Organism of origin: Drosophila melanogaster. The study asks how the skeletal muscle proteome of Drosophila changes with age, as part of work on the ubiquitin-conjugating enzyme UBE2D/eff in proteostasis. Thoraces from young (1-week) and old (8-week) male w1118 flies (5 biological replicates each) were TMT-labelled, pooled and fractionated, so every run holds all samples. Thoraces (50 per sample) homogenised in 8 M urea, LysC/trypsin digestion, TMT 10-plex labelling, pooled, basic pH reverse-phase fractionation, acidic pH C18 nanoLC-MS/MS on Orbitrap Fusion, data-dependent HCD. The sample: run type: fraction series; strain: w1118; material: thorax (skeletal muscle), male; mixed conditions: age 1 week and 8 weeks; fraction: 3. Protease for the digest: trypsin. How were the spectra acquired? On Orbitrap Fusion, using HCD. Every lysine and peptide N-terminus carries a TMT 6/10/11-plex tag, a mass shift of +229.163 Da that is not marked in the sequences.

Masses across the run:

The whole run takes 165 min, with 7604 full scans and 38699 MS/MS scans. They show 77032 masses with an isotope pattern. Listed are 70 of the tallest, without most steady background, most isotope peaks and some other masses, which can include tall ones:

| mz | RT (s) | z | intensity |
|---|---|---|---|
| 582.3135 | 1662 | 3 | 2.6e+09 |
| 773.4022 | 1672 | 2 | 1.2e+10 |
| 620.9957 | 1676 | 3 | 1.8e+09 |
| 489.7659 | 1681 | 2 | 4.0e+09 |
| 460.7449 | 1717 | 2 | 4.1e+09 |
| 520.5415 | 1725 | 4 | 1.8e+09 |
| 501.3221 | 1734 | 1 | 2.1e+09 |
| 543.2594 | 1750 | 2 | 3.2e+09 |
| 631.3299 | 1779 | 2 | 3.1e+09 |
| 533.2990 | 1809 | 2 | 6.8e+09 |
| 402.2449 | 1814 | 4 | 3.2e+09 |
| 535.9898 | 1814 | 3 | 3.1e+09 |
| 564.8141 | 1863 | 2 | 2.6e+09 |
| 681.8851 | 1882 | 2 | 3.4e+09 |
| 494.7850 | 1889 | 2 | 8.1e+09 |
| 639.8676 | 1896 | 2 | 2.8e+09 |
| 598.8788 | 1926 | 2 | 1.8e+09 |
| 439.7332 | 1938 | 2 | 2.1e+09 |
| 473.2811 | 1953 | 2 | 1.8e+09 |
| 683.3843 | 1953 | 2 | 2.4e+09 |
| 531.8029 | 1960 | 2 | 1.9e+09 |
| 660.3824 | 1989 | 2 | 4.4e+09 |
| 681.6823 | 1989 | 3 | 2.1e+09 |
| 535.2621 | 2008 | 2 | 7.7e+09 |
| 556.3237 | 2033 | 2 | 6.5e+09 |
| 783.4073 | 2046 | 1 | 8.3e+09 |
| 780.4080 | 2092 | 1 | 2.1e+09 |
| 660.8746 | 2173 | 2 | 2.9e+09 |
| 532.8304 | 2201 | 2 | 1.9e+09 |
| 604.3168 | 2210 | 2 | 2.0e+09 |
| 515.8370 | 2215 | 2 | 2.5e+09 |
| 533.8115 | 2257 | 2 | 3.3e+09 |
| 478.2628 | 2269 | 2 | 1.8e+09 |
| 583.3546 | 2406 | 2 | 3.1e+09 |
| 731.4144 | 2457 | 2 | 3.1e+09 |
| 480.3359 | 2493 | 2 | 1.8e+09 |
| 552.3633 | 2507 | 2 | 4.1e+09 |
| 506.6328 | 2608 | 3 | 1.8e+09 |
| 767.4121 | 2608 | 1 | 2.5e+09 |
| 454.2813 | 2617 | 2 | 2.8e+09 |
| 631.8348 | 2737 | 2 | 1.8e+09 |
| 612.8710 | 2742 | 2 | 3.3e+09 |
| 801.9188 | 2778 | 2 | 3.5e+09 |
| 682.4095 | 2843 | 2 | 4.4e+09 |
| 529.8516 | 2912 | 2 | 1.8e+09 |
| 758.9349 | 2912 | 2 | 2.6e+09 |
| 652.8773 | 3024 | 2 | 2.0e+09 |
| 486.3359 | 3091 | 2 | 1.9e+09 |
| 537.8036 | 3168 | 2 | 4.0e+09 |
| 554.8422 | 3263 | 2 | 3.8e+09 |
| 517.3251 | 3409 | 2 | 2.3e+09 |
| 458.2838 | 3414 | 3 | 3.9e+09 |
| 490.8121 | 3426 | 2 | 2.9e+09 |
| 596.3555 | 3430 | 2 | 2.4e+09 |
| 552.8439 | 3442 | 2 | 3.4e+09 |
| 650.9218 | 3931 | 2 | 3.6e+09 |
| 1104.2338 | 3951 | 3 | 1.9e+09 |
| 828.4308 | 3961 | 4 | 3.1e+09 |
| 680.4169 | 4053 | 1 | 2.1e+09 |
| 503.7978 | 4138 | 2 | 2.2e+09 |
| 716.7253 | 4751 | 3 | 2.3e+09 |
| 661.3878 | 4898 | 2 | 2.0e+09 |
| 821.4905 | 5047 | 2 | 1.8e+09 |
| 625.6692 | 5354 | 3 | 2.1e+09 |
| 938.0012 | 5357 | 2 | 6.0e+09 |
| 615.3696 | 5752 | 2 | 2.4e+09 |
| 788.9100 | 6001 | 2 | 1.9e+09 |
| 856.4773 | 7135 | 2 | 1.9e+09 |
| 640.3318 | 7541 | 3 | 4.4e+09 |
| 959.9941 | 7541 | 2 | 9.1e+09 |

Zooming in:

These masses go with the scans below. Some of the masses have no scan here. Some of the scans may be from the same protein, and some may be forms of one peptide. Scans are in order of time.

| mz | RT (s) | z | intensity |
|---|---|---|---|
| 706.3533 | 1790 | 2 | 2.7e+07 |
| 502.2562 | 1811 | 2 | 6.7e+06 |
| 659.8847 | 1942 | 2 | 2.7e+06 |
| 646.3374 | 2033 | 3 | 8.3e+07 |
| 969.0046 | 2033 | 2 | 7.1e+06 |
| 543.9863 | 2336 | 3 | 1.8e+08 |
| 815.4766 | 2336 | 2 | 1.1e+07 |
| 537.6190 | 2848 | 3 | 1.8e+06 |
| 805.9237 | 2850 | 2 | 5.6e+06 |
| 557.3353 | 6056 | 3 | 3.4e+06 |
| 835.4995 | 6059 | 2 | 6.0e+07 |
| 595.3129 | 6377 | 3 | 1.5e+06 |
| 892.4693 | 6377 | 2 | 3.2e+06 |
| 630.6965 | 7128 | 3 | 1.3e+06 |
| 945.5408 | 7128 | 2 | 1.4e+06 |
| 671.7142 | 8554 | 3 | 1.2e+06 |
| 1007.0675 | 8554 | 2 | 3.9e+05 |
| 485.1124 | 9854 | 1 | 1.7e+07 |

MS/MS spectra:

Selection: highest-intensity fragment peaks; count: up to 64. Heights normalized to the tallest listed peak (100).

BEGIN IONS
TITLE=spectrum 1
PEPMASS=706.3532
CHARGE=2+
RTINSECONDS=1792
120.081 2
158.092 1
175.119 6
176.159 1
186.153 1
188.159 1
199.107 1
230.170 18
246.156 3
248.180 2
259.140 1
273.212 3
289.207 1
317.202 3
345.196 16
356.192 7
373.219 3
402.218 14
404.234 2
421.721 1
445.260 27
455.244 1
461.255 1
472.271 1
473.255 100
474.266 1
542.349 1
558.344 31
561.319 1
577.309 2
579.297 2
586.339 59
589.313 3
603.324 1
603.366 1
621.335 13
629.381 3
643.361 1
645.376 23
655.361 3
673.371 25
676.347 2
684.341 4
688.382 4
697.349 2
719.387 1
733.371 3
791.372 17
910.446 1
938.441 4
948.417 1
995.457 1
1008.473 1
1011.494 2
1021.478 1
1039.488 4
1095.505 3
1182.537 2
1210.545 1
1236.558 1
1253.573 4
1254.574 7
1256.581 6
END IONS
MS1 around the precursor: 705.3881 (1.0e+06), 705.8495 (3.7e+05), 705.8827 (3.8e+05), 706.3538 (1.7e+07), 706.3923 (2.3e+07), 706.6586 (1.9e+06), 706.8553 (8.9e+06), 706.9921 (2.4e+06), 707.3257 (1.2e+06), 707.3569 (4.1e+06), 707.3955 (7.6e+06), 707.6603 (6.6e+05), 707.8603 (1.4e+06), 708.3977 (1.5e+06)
Assignments: 175.119 is y(1); 373.219 is y(3); 474.266 is y(4); 621.335 is y(5); 1008.473 is y(9); 1095.505 is y(10); 317.202 is b(1); 404.234 is b(2); 461.255 is b(3); 589.313 is b(4); 676.347 is b(5); 791.372 is b(6); 938.441 is b(7); 1039.488 is b(8); 158.092 is y(1)-17; 259.140 is y(2)-17; 356.192 is y(3)-17; 603.324 is y(5)-18; 1021.478 is b(8)-18; 289.207 is a(1); 561.319 is a(4); 910.446 is a(7); 1011.494 is a(8); 697.349 is parent-18^2; 120.081 is imm F; 230.170 is cleaved tag
Proposed peptide: SSGQSDFTPTR
Chance of being right: 0.99

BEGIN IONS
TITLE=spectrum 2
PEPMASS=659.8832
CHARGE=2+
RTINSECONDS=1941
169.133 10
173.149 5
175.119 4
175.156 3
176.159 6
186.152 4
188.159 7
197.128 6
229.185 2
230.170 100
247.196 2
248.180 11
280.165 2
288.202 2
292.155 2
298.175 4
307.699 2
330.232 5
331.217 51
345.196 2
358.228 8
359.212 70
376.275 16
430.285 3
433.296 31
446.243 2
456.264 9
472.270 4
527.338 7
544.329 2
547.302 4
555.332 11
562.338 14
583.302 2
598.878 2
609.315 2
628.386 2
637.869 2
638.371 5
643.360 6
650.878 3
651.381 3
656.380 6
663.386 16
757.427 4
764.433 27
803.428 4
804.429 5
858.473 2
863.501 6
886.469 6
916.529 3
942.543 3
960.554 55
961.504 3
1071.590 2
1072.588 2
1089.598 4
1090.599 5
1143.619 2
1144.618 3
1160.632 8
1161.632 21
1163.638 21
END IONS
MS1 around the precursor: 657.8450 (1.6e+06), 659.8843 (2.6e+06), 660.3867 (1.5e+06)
Assignments: 376.275 is y(1); 433.296 is y(2); 562.338 is y(3); 663.386 is y(4); 764.433 is y(5); 863.501 is y(6); 960.554 is y(7); 359.212 is b(1); 456.264 is b(2); 555.332 is b(3); 656.380 is b(4); 757.427 is b(5); 886.469 is b(6); 544.329 is y(3)-18; 942.543 is y(7)-18; 472.270 is y(7)-17^2; 638.371 is b(4)-18; 331.217 is a(1); 527.338 is a(3); 628.386 is a(4); 858.473 is a(6); 650.878 is parent-18^2; 169.133 is int PV-28; 197.128 is int PV; 280.165 is int PVT-18; 298.175 is int PVT; 230.170 is cleaved tag; 651.381 is parent-18^2 M+1
Proposed peptide: EPVTTEGK
Chance of being right: 0.99

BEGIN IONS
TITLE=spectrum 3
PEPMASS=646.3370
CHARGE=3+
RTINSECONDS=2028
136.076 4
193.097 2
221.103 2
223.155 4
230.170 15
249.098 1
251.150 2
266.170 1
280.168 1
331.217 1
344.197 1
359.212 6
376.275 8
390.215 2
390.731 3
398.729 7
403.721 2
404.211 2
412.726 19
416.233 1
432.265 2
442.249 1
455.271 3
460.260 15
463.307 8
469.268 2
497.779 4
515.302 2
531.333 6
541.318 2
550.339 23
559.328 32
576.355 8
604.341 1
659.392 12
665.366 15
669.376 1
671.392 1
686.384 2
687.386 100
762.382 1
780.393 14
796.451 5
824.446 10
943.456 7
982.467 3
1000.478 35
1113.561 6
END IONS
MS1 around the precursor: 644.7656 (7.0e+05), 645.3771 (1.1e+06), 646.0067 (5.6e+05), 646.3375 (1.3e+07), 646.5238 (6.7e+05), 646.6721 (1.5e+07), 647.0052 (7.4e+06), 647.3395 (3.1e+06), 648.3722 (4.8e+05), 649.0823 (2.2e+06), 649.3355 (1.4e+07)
Assignments: 376.275 is y(1); 463.307 is y(2); 550.339 is y(3); 665.366 is y(4); 780.393 is y(5); 943.456 is y(6); 1000.478 is y(7); 1113.561 is y(8); 359.212 is b(1); 460.260 is b(2); 559.328 is b(3); 687.386 is b(4); 824.446 is b(5); 412.726 is b(5)^2; 469.268 is b(6)^2; 497.779 is b(7)^2; 223.155 is y(2)-18^2; 762.382 is y(5)-18; 982.467 is y(7)-18; 442.249 is b(2)-18; 541.318 is b(3)-18; 669.376 is b(4)-18; 403.721 is b(5)-18^2; 404.211 is b(5)-17^2; 331.217 is a(1); 432.265 is a(2); 531.333 is a(3); 659.392 is a(4); 796.451 is a(5); 251.150 is int HI; 136.076 is imm Y; 230.170 is cleaved tag
Proposed peptide: ETVQHIGYDDSSK
Chance of being right: 0.99

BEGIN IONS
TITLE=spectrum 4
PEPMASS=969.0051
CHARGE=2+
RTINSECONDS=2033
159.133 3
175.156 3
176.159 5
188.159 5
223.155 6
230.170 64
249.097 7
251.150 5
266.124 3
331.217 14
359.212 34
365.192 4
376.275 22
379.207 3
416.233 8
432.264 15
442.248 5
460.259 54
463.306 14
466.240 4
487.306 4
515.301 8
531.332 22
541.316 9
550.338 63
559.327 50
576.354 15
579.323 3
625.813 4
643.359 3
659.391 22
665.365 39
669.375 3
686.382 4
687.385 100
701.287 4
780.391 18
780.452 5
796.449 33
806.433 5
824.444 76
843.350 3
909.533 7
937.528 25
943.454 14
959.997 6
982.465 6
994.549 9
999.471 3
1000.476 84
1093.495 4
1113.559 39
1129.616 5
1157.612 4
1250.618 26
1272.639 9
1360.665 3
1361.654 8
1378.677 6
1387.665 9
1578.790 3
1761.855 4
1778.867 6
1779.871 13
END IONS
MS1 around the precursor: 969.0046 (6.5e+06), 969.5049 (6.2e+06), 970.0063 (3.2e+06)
Same neutral mass as scan 3, in a different charge state and at about the same time. Shared peaks include that scan's y(1), y(2), y(3), y(4), y(5), y(6), y(7) and y(8).
Assignments: 376.275 is y(1); 463.306 is y(2); 550.338 is y(3); 665.365 is y(4); 780.391 is y(5); 943.454 is y(6); 1000.476 is y(7); 1113.559 is y(8); 1250.618 is y(9); 625.813 is y(9)^2; 1378.677 is y(10); 1578.790 is y(12); 359.212 is b(1); 460.259 is b(2); 559.327 is b(3); 687.385 is b(4); 824.444 is b(5); 937.528 is b(6); 994.549 is b(7); 1157.612 is b(8); 1272.639 is b(9); 1387.665 is b(10); 982.465 is y(7)-18; 1360.665 is y(10)-18; 1361.654 is y(10)-17; 442.248 is b(2)-18; 541.316 is b(3)-18; 669.375 is b(4)-18; 806.433 is b(5)-18; 331.217 is a(1); 432.264 is a(2); 531.332 is a(3); 659.391 is a(4); 796.449 is a(5); 909.533 is a(6); 1129.616 is a(8); 959.997 is parent-18^2; 223.155 is int HI-28; 251.150 is int HI; 266.124 is int QH; 365.192 is int VQH; 379.207 is int QHI; 466.240 is int TVQH; 230.170 is cleaved tag
Proposed peptide: ETVQHIGYDDSSK
Chance of being right: 0.99

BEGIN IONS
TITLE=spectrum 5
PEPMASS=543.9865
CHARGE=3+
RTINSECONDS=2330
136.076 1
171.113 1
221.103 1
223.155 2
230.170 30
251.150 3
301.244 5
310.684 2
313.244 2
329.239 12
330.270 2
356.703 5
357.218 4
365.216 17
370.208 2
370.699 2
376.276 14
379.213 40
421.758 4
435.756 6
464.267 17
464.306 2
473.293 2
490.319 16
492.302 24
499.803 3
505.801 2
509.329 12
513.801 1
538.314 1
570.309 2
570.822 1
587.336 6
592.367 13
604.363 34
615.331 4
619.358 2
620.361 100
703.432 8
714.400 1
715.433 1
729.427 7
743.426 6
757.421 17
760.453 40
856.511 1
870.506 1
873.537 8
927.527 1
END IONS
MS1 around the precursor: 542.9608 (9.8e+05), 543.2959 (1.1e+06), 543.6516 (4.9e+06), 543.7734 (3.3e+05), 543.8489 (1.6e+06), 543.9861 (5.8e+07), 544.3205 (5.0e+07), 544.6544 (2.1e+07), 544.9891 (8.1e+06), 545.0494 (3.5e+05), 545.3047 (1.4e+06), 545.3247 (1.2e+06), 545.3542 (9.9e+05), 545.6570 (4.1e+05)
Assignments: 376.276 is y(1); 490.319 is y(2); 604.363 is y(3); 703.432 is y(4); 760.453 is y(5); 873.537 is y(6); 505.801 is y(7)^2; 329.239 is b(1); 492.302 is b(2); 620.361 is b(3); 757.421 is b(4); 379.213 is b(4)^2; 870.506 is b(5); 435.756 is b(5)^2; 927.527 is b(6); 464.267 is b(6)^2; 513.801 is b(7)^2; 570.822 is b(8)^2; 473.293 is y(2)-17; 587.336 is y(3)-17; 743.426 is y(5)-17; 856.511 is y(6)-17; 370.208 is b(4)-18^2; 370.699 is b(4)-17^2; 301.244 is a(1); 464.306 is a(2); 592.367 is a(3); 729.427 is a(4); 538.314 is parent-17^3; 171.113 is int LG; 223.155 is int HL-28; 251.150 is int HL; 136.076 is imm Y; 230.170 is cleaved tag
Proposed peptide: VYQHLGVNNK
Chance of being right: 0.99

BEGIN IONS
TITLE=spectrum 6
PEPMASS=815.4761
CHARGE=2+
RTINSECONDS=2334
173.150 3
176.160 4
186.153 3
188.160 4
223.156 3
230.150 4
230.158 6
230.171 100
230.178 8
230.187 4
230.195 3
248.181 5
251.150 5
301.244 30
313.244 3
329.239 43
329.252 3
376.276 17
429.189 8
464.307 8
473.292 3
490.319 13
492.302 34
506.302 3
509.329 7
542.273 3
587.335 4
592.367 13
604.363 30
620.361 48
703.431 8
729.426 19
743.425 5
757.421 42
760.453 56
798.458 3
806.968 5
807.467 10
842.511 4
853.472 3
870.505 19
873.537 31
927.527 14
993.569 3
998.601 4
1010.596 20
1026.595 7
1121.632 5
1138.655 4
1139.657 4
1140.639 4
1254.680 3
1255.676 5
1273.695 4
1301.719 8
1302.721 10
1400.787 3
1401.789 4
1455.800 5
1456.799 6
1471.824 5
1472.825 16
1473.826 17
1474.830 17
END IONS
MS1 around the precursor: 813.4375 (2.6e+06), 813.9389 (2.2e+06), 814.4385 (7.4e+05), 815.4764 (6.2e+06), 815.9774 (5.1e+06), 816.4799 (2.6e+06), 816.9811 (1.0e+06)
Same neutral mass as scan 5, in a different charge state and at about the same time. Shared peaks include that scan's b(5), b(6), y(1), y(2), y(3), y(4), y(5) and y(6).
Assignments: 376.276 is y(1); 490.319 is y(2); 604.363 is y(3); 703.431 is y(4); 760.453 is y(5); 873.537 is y(6); 1010.596 is y(7); 1138.655 is y(8); 1301.719 is y(9); 329.239 is b(1); 492.302 is b(2); 620.361 is b(3); 757.421 is b(4); 870.505 is b(5); 927.527 is b(6); 1026.595 is b(7); 1140.639 is b(8); 1254.680 is b(9); 473.292 is y(2)-17; 587.335 is y(3)-17; 743.425 is y(5)-17; 993.569 is y(7)-17; 1121.632 is y(8)-17; 853.472 is b(5)-17; 301.244 is a(1); 464.307 is a(2); 592.367 is a(3); 729.426 is a(4); 842.511 is a(5); 998.601 is a(7); 806.968 is parent-17^2; 223.156 is int HL-28; 251.150 is int HL; 429.189 is int YQH; 542.273 is int YQHL; 230.171 is cleaved tag; 807.467 is parent-17^2 M+1; 1139.657 is y(8) M+1; 1302.721 is y(9) M+1
Proposed peptide: VYQHLGVNNK
Chance of being right: 0.99

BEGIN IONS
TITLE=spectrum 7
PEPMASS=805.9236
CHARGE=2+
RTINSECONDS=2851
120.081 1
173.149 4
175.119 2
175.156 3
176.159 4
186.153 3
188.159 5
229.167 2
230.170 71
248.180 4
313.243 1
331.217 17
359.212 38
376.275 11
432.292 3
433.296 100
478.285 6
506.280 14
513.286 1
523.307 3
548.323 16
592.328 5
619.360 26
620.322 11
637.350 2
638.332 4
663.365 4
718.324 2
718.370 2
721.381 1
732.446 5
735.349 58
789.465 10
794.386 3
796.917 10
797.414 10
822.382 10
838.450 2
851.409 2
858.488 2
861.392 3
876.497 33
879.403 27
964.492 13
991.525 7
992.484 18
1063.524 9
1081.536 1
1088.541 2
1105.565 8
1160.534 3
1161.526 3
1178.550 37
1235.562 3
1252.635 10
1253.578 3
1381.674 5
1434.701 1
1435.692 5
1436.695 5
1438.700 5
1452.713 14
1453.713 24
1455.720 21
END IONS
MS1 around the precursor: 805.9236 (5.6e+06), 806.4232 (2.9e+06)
Assignments: 376.275 is y(1); 433.296 is y(2); 548.323 is y(3); 619.360 is y(4); 732.446 is y(5); 789.465 is y(6); 876.497 is y(7); 991.525 is y(8); 1105.565 is y(9); 1252.635 is y(10); 359.212 is b(1); 506.280 is b(2); 620.322 is b(3); 735.349 is b(4); 822.382 is b(5); 879.403 is b(6); 992.484 is b(7); 1063.524 is b(8); 1178.550 is b(9); 1235.562 is b(10); 858.488 is y(7)-18; 1088.541 is y(9)-17; 718.324 is b(4)-17; 861.392 is b(6)-18; 1160.534 is b(9)-18; 1161.526 is b(9)-17; 331.217 is a(1); 478.285 is a(2); 592.328 is a(3); 794.386 is a(5); 851.409 is a(6); 964.492 is a(7); 796.917 is parent-18^2; 797.414 is parent-17^2; 120.081 is imm F; 230.170 is cleaved tag
Proposed peptide: EFNDSGIADGK
Chance of being right: 0.99

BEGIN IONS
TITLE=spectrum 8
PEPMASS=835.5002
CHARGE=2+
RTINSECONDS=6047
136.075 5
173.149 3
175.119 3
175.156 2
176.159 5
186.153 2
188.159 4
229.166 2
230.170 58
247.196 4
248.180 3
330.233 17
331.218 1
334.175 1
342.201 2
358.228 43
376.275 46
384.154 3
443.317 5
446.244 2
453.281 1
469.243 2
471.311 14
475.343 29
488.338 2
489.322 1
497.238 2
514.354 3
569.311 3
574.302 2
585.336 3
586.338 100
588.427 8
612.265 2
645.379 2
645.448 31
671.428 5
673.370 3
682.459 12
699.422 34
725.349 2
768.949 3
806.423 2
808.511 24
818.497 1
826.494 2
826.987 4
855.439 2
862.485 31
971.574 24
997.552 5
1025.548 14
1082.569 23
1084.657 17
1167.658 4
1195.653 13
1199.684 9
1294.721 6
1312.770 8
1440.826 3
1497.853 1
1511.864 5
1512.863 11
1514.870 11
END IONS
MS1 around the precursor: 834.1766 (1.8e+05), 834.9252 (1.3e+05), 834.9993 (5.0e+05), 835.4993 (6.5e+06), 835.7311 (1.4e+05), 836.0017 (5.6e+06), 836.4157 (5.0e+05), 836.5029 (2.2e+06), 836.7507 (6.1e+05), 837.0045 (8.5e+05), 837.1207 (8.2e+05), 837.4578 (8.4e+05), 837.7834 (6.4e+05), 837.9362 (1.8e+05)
Assignments: 376.275 is y(1); 475.343 is y(2); 588.427 is y(3); 645.448 is y(4); 808.511 is y(5); 971.574 is y(6); 1084.657 is y(7); 1199.684 is y(8); 1312.770 is y(9); 358.228 is b(1); 471.311 is b(2); 586.338 is b(3); 699.422 is b(4); 862.485 is b(5); 1025.548 is b(6); 1082.569 is b(7); 1195.653 is b(8); 1294.721 is b(9); 569.311 is b(3)-17; 330.233 is a(1); 443.317 is a(2); 671.428 is a(4); 997.552 is a(6); 1167.658 is a(8); 826.494 is parent-18^2; 826.987 is parent-17^2; 334.175 is int YGI; 342.201 is int LDI; 384.154 is int YYG; 497.238 is int IYYG; 136.075 is imm Y; 230.170 is cleaved tag
Proposed peptide: QLDIYYGIVK
Chance of being right: 0.99

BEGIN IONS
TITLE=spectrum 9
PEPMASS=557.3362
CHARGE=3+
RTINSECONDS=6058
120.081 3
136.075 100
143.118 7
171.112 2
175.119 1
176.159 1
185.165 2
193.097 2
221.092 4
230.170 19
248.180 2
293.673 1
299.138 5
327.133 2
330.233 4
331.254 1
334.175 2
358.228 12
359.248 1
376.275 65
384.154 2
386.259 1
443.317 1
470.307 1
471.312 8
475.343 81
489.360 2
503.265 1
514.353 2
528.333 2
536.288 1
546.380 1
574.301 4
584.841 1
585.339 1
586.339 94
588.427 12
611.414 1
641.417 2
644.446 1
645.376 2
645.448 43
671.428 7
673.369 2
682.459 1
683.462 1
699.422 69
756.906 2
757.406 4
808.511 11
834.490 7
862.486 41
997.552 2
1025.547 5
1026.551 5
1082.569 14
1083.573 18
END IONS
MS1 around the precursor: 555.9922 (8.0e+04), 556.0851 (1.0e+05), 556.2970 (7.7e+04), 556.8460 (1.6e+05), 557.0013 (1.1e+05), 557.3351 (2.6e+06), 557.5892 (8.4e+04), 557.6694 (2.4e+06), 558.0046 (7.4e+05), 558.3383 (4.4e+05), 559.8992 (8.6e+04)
Same neutral mass as scan 8, in a different charge state and at about the same time. The peaks in common include scan 8's b(5), b(6), b(7), y(1), y(2), y(3), y(4) and y(5).
Assignments: 376.275 is y(1); 475.343 is y(2); 588.427 is y(3); 645.448 is y(4); 808.511 is y(5); 358.228 is b(1); 471.312 is b(2); 586.339 is b(3); 699.422 is b(4); 862.486 is b(5); 1025.547 is b(6); 1082.569 is b(7); 359.248 is y(1)-17; 330.233 is a(1); 443.317 is a(2); 671.428 is a(4); 834.490 is a(5); 997.552 is a(6); 143.118 is int GI-28; 171.112 is int GI; 193.097 is int YG-28; 221.092 is int YG; 299.138 is int YY-28; 327.133 is int YY; 334.175 is int YGI; 384.154 is int YYG; 136.075 is imm Y; 230.170 is cleaved tag; 1026.551 is b(6) M+1; 1083.573 is b(7) M+1
Proposed peptide: QLDIYYGIVK
Chance of being right: 0.99

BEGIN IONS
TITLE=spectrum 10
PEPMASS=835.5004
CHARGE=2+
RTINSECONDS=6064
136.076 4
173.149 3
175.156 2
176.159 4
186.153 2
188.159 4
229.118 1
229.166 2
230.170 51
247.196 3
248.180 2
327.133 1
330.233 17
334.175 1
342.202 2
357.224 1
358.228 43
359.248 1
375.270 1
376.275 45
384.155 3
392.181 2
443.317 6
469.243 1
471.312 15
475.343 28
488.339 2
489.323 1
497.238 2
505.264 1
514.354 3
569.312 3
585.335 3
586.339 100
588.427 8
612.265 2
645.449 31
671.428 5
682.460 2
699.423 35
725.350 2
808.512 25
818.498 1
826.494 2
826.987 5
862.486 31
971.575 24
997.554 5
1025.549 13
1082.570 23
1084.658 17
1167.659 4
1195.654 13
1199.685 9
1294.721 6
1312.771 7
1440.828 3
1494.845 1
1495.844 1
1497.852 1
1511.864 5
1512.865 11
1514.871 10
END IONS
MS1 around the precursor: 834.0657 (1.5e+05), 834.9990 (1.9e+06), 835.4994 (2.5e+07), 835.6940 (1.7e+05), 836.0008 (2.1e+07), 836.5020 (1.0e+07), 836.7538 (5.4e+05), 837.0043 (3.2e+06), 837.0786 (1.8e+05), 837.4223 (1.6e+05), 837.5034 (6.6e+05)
Same precursor as scan 8 and at about the same time. The peaks in common include scan 8's y(2), y(3), y(4), y(5), y(6), y(7), y(8) and y(9).
Assignments: 376.275 is y(1); 475.343 is y(2); 588.427 is y(3); 645.449 is y(4); 808.512 is y(5); 971.575 is y(6); 1084.658 is y(7); 1199.685 is y(8); 1312.771 is y(9); 358.228 is b(1); 471.312 is b(2); 586.339 is b(3); 699.423 is b(4); 862.486 is b(5); 1025.549 is b(6); 1082.570 is b(7); 1195.654 is b(8); 1294.721 is b(9); 359.248 is y(1)-17; 569.312 is b(3)-17; 330.233 is a(1); 443.317 is a(2); 671.428 is a(4); 997.554 is a(6); 1167.659 is a(8); 826.494 is parent-18^2; 826.987 is parent-17^2; 229.118 is int LD; 327.133 is int YY; 334.175 is int YGI; 342.202 is int LDI; 384.155 is int YYG; 392.181 is int DIY; 497.238 is int IYYG; 505.264 is int LDIY; 136.076 is imm Y; 230.170 is cleaved tag
Proposed peptide: QLDIYYGIVK
Chance of being right: 0.99

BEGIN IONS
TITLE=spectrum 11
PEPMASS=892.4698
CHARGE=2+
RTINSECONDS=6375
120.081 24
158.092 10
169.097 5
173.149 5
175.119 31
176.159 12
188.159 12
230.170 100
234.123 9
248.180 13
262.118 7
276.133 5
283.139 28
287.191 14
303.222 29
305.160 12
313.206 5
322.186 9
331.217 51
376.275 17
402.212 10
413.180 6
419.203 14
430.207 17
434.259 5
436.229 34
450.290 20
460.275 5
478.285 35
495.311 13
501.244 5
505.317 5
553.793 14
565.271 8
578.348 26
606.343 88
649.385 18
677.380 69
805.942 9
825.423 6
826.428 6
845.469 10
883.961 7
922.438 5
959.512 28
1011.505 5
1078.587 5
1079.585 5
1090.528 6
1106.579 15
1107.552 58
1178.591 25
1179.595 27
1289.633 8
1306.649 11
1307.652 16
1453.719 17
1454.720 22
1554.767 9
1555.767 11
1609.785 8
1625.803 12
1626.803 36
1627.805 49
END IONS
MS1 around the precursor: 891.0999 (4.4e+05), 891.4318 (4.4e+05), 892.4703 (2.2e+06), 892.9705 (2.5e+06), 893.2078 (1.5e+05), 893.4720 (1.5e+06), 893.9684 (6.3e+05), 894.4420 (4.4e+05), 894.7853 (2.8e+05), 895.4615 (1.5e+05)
Assignments: 175.119 is y(1); 322.186 is y(2); 436.229 is y(3); 565.271 is y(4); 825.423 is y(6); 1107.552 is y(9); 1178.591 is y(10); 1306.649 is y(11); 1453.719 is y(12); 331.217 is b(1); 478.285 is b(2); 606.343 is b(3); 677.380 is b(4); 845.469 is b(6); 959.512 is b(7); 1106.579 is b(8); 158.092 is y(1)-17; 305.160 is y(2)-17; 419.203 is y(3)-17; 922.438 is y(7)-17; 1090.528 is y(9)-17; 1289.633 is y(11)-17; 460.275 is b(2)-18; 303.222 is a(1); 450.290 is a(2); 578.348 is a(3); 649.385 is a(4); 1078.587 is a(8); 883.961 is parent-17^2; 169.097 is int AP; 234.123 is int NF-28; 262.118 is int NF; 276.133 is int FQ; 283.139 is int PAN; 430.207 is int PANF; 120.081 is imm F; 230.170 is cleaved tag; 826.428 is y(6) M+1; 1079.585 is a(8) M+1; 1179.595 is y(10) M+1; 1307.652 is y(11) M+1; 1454.720 is y(12) M+1
Proposed peptide: TFQAPANFIENFR
Chance of being right: 0.99

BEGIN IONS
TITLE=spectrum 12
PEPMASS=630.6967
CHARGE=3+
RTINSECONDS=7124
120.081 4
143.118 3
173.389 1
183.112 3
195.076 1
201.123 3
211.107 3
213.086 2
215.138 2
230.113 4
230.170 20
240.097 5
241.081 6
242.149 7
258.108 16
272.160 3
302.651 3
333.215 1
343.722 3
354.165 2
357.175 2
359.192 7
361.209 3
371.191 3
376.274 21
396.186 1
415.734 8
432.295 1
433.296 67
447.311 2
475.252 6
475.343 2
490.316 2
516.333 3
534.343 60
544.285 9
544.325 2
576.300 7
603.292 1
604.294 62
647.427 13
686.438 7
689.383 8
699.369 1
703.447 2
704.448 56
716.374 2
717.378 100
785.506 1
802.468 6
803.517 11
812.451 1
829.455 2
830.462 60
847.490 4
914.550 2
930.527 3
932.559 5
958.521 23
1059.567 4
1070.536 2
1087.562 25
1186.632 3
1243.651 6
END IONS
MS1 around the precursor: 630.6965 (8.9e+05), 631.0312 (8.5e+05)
Assignments: 376.274 is y(1); 433.296 is y(2); 534.343 is y(3); 647.427 is y(4); 704.448 is y(5); 803.517 is y(6); 932.559 is y(7); 361.209 is b(1); 475.252 is b(2); 604.294 is b(3); 717.378 is b(4); 830.462 is b(5); 958.521 is b(6); 1087.562 is b(7); 1186.632 is b(8); 1243.651 is b(9); 516.333 is y(3)-18; 686.438 is y(5)-18; 343.722 is y(5)-18^2; 785.506 is y(6)-18; 914.550 is y(7)-18; 699.369 is b(4)-18; 812.451 is b(5)-18; 1070.536 is b(7)-17; 333.215 is a(1); 576.300 is a(3); 689.383 is a(4); 802.468 is a(5); 930.527 is a(6); 1059.567 is a(7); 215.138 is int LT; 230.113 is int QE-28; 240.097 is int QE-18; 242.149 is int LQ; 258.108 is int QE; 272.160 is int GLT; 357.175 is int NEL; 371.191 is int LQE; 230.170 is cleaved tag
Proposed peptide: MNELLQEVGLTGK
Chance of being right: 0.99

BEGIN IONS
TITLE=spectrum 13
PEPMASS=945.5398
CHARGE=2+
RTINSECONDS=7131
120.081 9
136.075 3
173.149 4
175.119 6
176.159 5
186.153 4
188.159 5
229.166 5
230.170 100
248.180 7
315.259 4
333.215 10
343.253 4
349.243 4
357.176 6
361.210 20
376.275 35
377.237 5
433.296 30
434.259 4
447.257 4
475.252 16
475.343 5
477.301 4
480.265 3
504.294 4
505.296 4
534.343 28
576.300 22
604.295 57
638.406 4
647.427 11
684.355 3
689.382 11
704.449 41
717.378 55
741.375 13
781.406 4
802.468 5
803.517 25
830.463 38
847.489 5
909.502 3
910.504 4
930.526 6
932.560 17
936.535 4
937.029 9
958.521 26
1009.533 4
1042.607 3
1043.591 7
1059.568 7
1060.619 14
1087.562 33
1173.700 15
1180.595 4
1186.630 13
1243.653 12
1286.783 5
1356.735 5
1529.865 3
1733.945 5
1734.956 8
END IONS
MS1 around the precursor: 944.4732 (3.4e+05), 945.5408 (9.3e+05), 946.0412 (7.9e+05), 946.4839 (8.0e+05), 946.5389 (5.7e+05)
Same neutral mass as scan 12, at another charge and at about the same time. The peaks in common include that scan's b(9), y(1), y(2), y(3), y(4), y(5), y(6) and y(7).
Assignments: 376.275 is y(1); 433.296 is y(2); 534.343 is y(3); 647.427 is y(4); 704.449 is y(5); 803.517 is y(6); 932.560 is y(7); 1060.619 is y(8); 1173.700 is y(9); 1286.783 is y(10); 1529.865 is y(12); 361.210 is b(1); 475.252 is b(2); 604.295 is b(3); 717.378 is b(4); 830.463 is b(5); 958.521 is b(6); 1087.562 is b(7); 1186.630 is b(8); 1243.653 is b(9); 1356.735 is b(10); 1042.607 is y(8)-18; 1043.591 is y(8)-17; 333.215 is a(1); 447.257 is a(2); 576.300 is a(3); 689.382 is a(4); 802.468 is a(5); 930.526 is a(6); 1059.568 is a(7); 936.535 is parent-18^2; 937.029 is parent-17^2; 357.176 is int NEL; 230.170 is cleaved tag
Proposed peptide: MNELLQEVGLTGK
Chance of being right: 0.99

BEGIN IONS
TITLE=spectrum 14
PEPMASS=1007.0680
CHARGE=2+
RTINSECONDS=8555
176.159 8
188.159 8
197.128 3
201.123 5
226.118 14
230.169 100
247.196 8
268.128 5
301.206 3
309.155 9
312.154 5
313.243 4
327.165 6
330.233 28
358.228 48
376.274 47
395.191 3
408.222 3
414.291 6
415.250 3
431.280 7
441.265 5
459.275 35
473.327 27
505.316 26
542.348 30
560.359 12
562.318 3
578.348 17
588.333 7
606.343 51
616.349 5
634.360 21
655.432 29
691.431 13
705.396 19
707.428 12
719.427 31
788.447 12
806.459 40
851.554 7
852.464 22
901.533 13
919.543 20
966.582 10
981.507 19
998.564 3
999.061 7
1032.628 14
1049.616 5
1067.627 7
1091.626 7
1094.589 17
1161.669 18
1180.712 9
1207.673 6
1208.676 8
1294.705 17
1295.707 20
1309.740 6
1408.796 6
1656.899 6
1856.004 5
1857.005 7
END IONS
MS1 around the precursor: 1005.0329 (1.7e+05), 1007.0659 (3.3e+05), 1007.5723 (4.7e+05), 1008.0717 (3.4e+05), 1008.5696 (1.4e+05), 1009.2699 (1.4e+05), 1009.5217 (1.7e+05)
Assignments: 376.274 is y(1); 505.316 is y(2); 634.360 is y(3); 705.396 is y(4); 852.464 is y(5); 981.507 is y(6); 1094.589 is y(7); 1207.673 is y(8); 1294.705 is y(9); 358.228 is b(1); 459.275 is b(2); 606.343 is b(3); 719.427 is b(4); 806.459 is b(5); 919.543 is b(6); 1032.628 is b(7); 1161.669 is b(8); 616.349 is y(3)-18; 441.265 is b(2)-18; 588.333 is b(3)-18; 788.447 is b(5)-18; 901.533 is b(6)-18; 330.233 is a(1); 431.280 is a(2); 578.348 is a(3); 691.431 is a(4); 201.123 is int IS; 230.169 is cleaved tag; 1208.676 is y(8) M+1; 1295.707 is y(9) M+1
Proposed peptide: QTFISLLEFAEEK
Chance of being right: 0.99

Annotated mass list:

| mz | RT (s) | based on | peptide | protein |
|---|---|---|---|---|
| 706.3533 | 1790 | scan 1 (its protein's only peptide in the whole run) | SSGQSDFTPTR | Sarm (rests on one peptide) |
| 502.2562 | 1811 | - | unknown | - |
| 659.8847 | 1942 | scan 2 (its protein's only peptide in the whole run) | EPVTTEGK | GH17693p (D3DME7) (rests on one peptide) |
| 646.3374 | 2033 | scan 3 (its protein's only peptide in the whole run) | ETVQHIGYDDSSK | Sams (rests on one peptide) |
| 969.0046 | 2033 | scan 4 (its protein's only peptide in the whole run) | ETVQHIGYDDSSK | Sams (rests on one peptide) |
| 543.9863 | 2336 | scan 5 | VYQHLGVNNK | CG8475 |
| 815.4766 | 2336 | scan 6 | VYQHLGVNNK | CG8475 |
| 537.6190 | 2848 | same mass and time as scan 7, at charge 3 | EFNDSGIADGK | Oda |
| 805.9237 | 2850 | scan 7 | EFNDSGIADGK | Oda |
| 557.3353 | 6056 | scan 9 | QLDIYYGIVK | CG8475 |
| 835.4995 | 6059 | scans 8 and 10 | QLDIYYGIVK | CG8475 |
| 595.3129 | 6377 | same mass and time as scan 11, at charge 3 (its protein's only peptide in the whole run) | TFQAPANFIENFR | Elp2 (rests on one peptide) |
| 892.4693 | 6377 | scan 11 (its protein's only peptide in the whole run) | TFQAPANFIENFR | Elp2 (rests on one peptide) |
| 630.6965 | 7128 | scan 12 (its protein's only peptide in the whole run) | MNELLQEVGLTGK | AT20832p (Q8T8W7) (rests on one peptide) |
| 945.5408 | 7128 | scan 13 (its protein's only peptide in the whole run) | MNELLQEVGLTGK | AT20832p (Q8T8W7) (rests on one peptide) |
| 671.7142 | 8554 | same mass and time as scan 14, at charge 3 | QTFISLLEFAEEK | Oda |
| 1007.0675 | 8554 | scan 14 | QTFISLLEFAEEK | Oda |
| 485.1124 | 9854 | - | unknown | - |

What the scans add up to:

- Scans 5, 6, 8, 9 and 10: 2 peptides of Probable phosphorylase b kinase regulatory subunit beta (CG8475, Q9VLS1). These scans cover residues 50-59 and 524-533 of its 1093 residues.
- Scans 7 and 14: 2 peptides of Ornithine decarboxylase antizyme (Oda, P54361). These scans cover residues 21-31 and 184-196 of its 254 residues.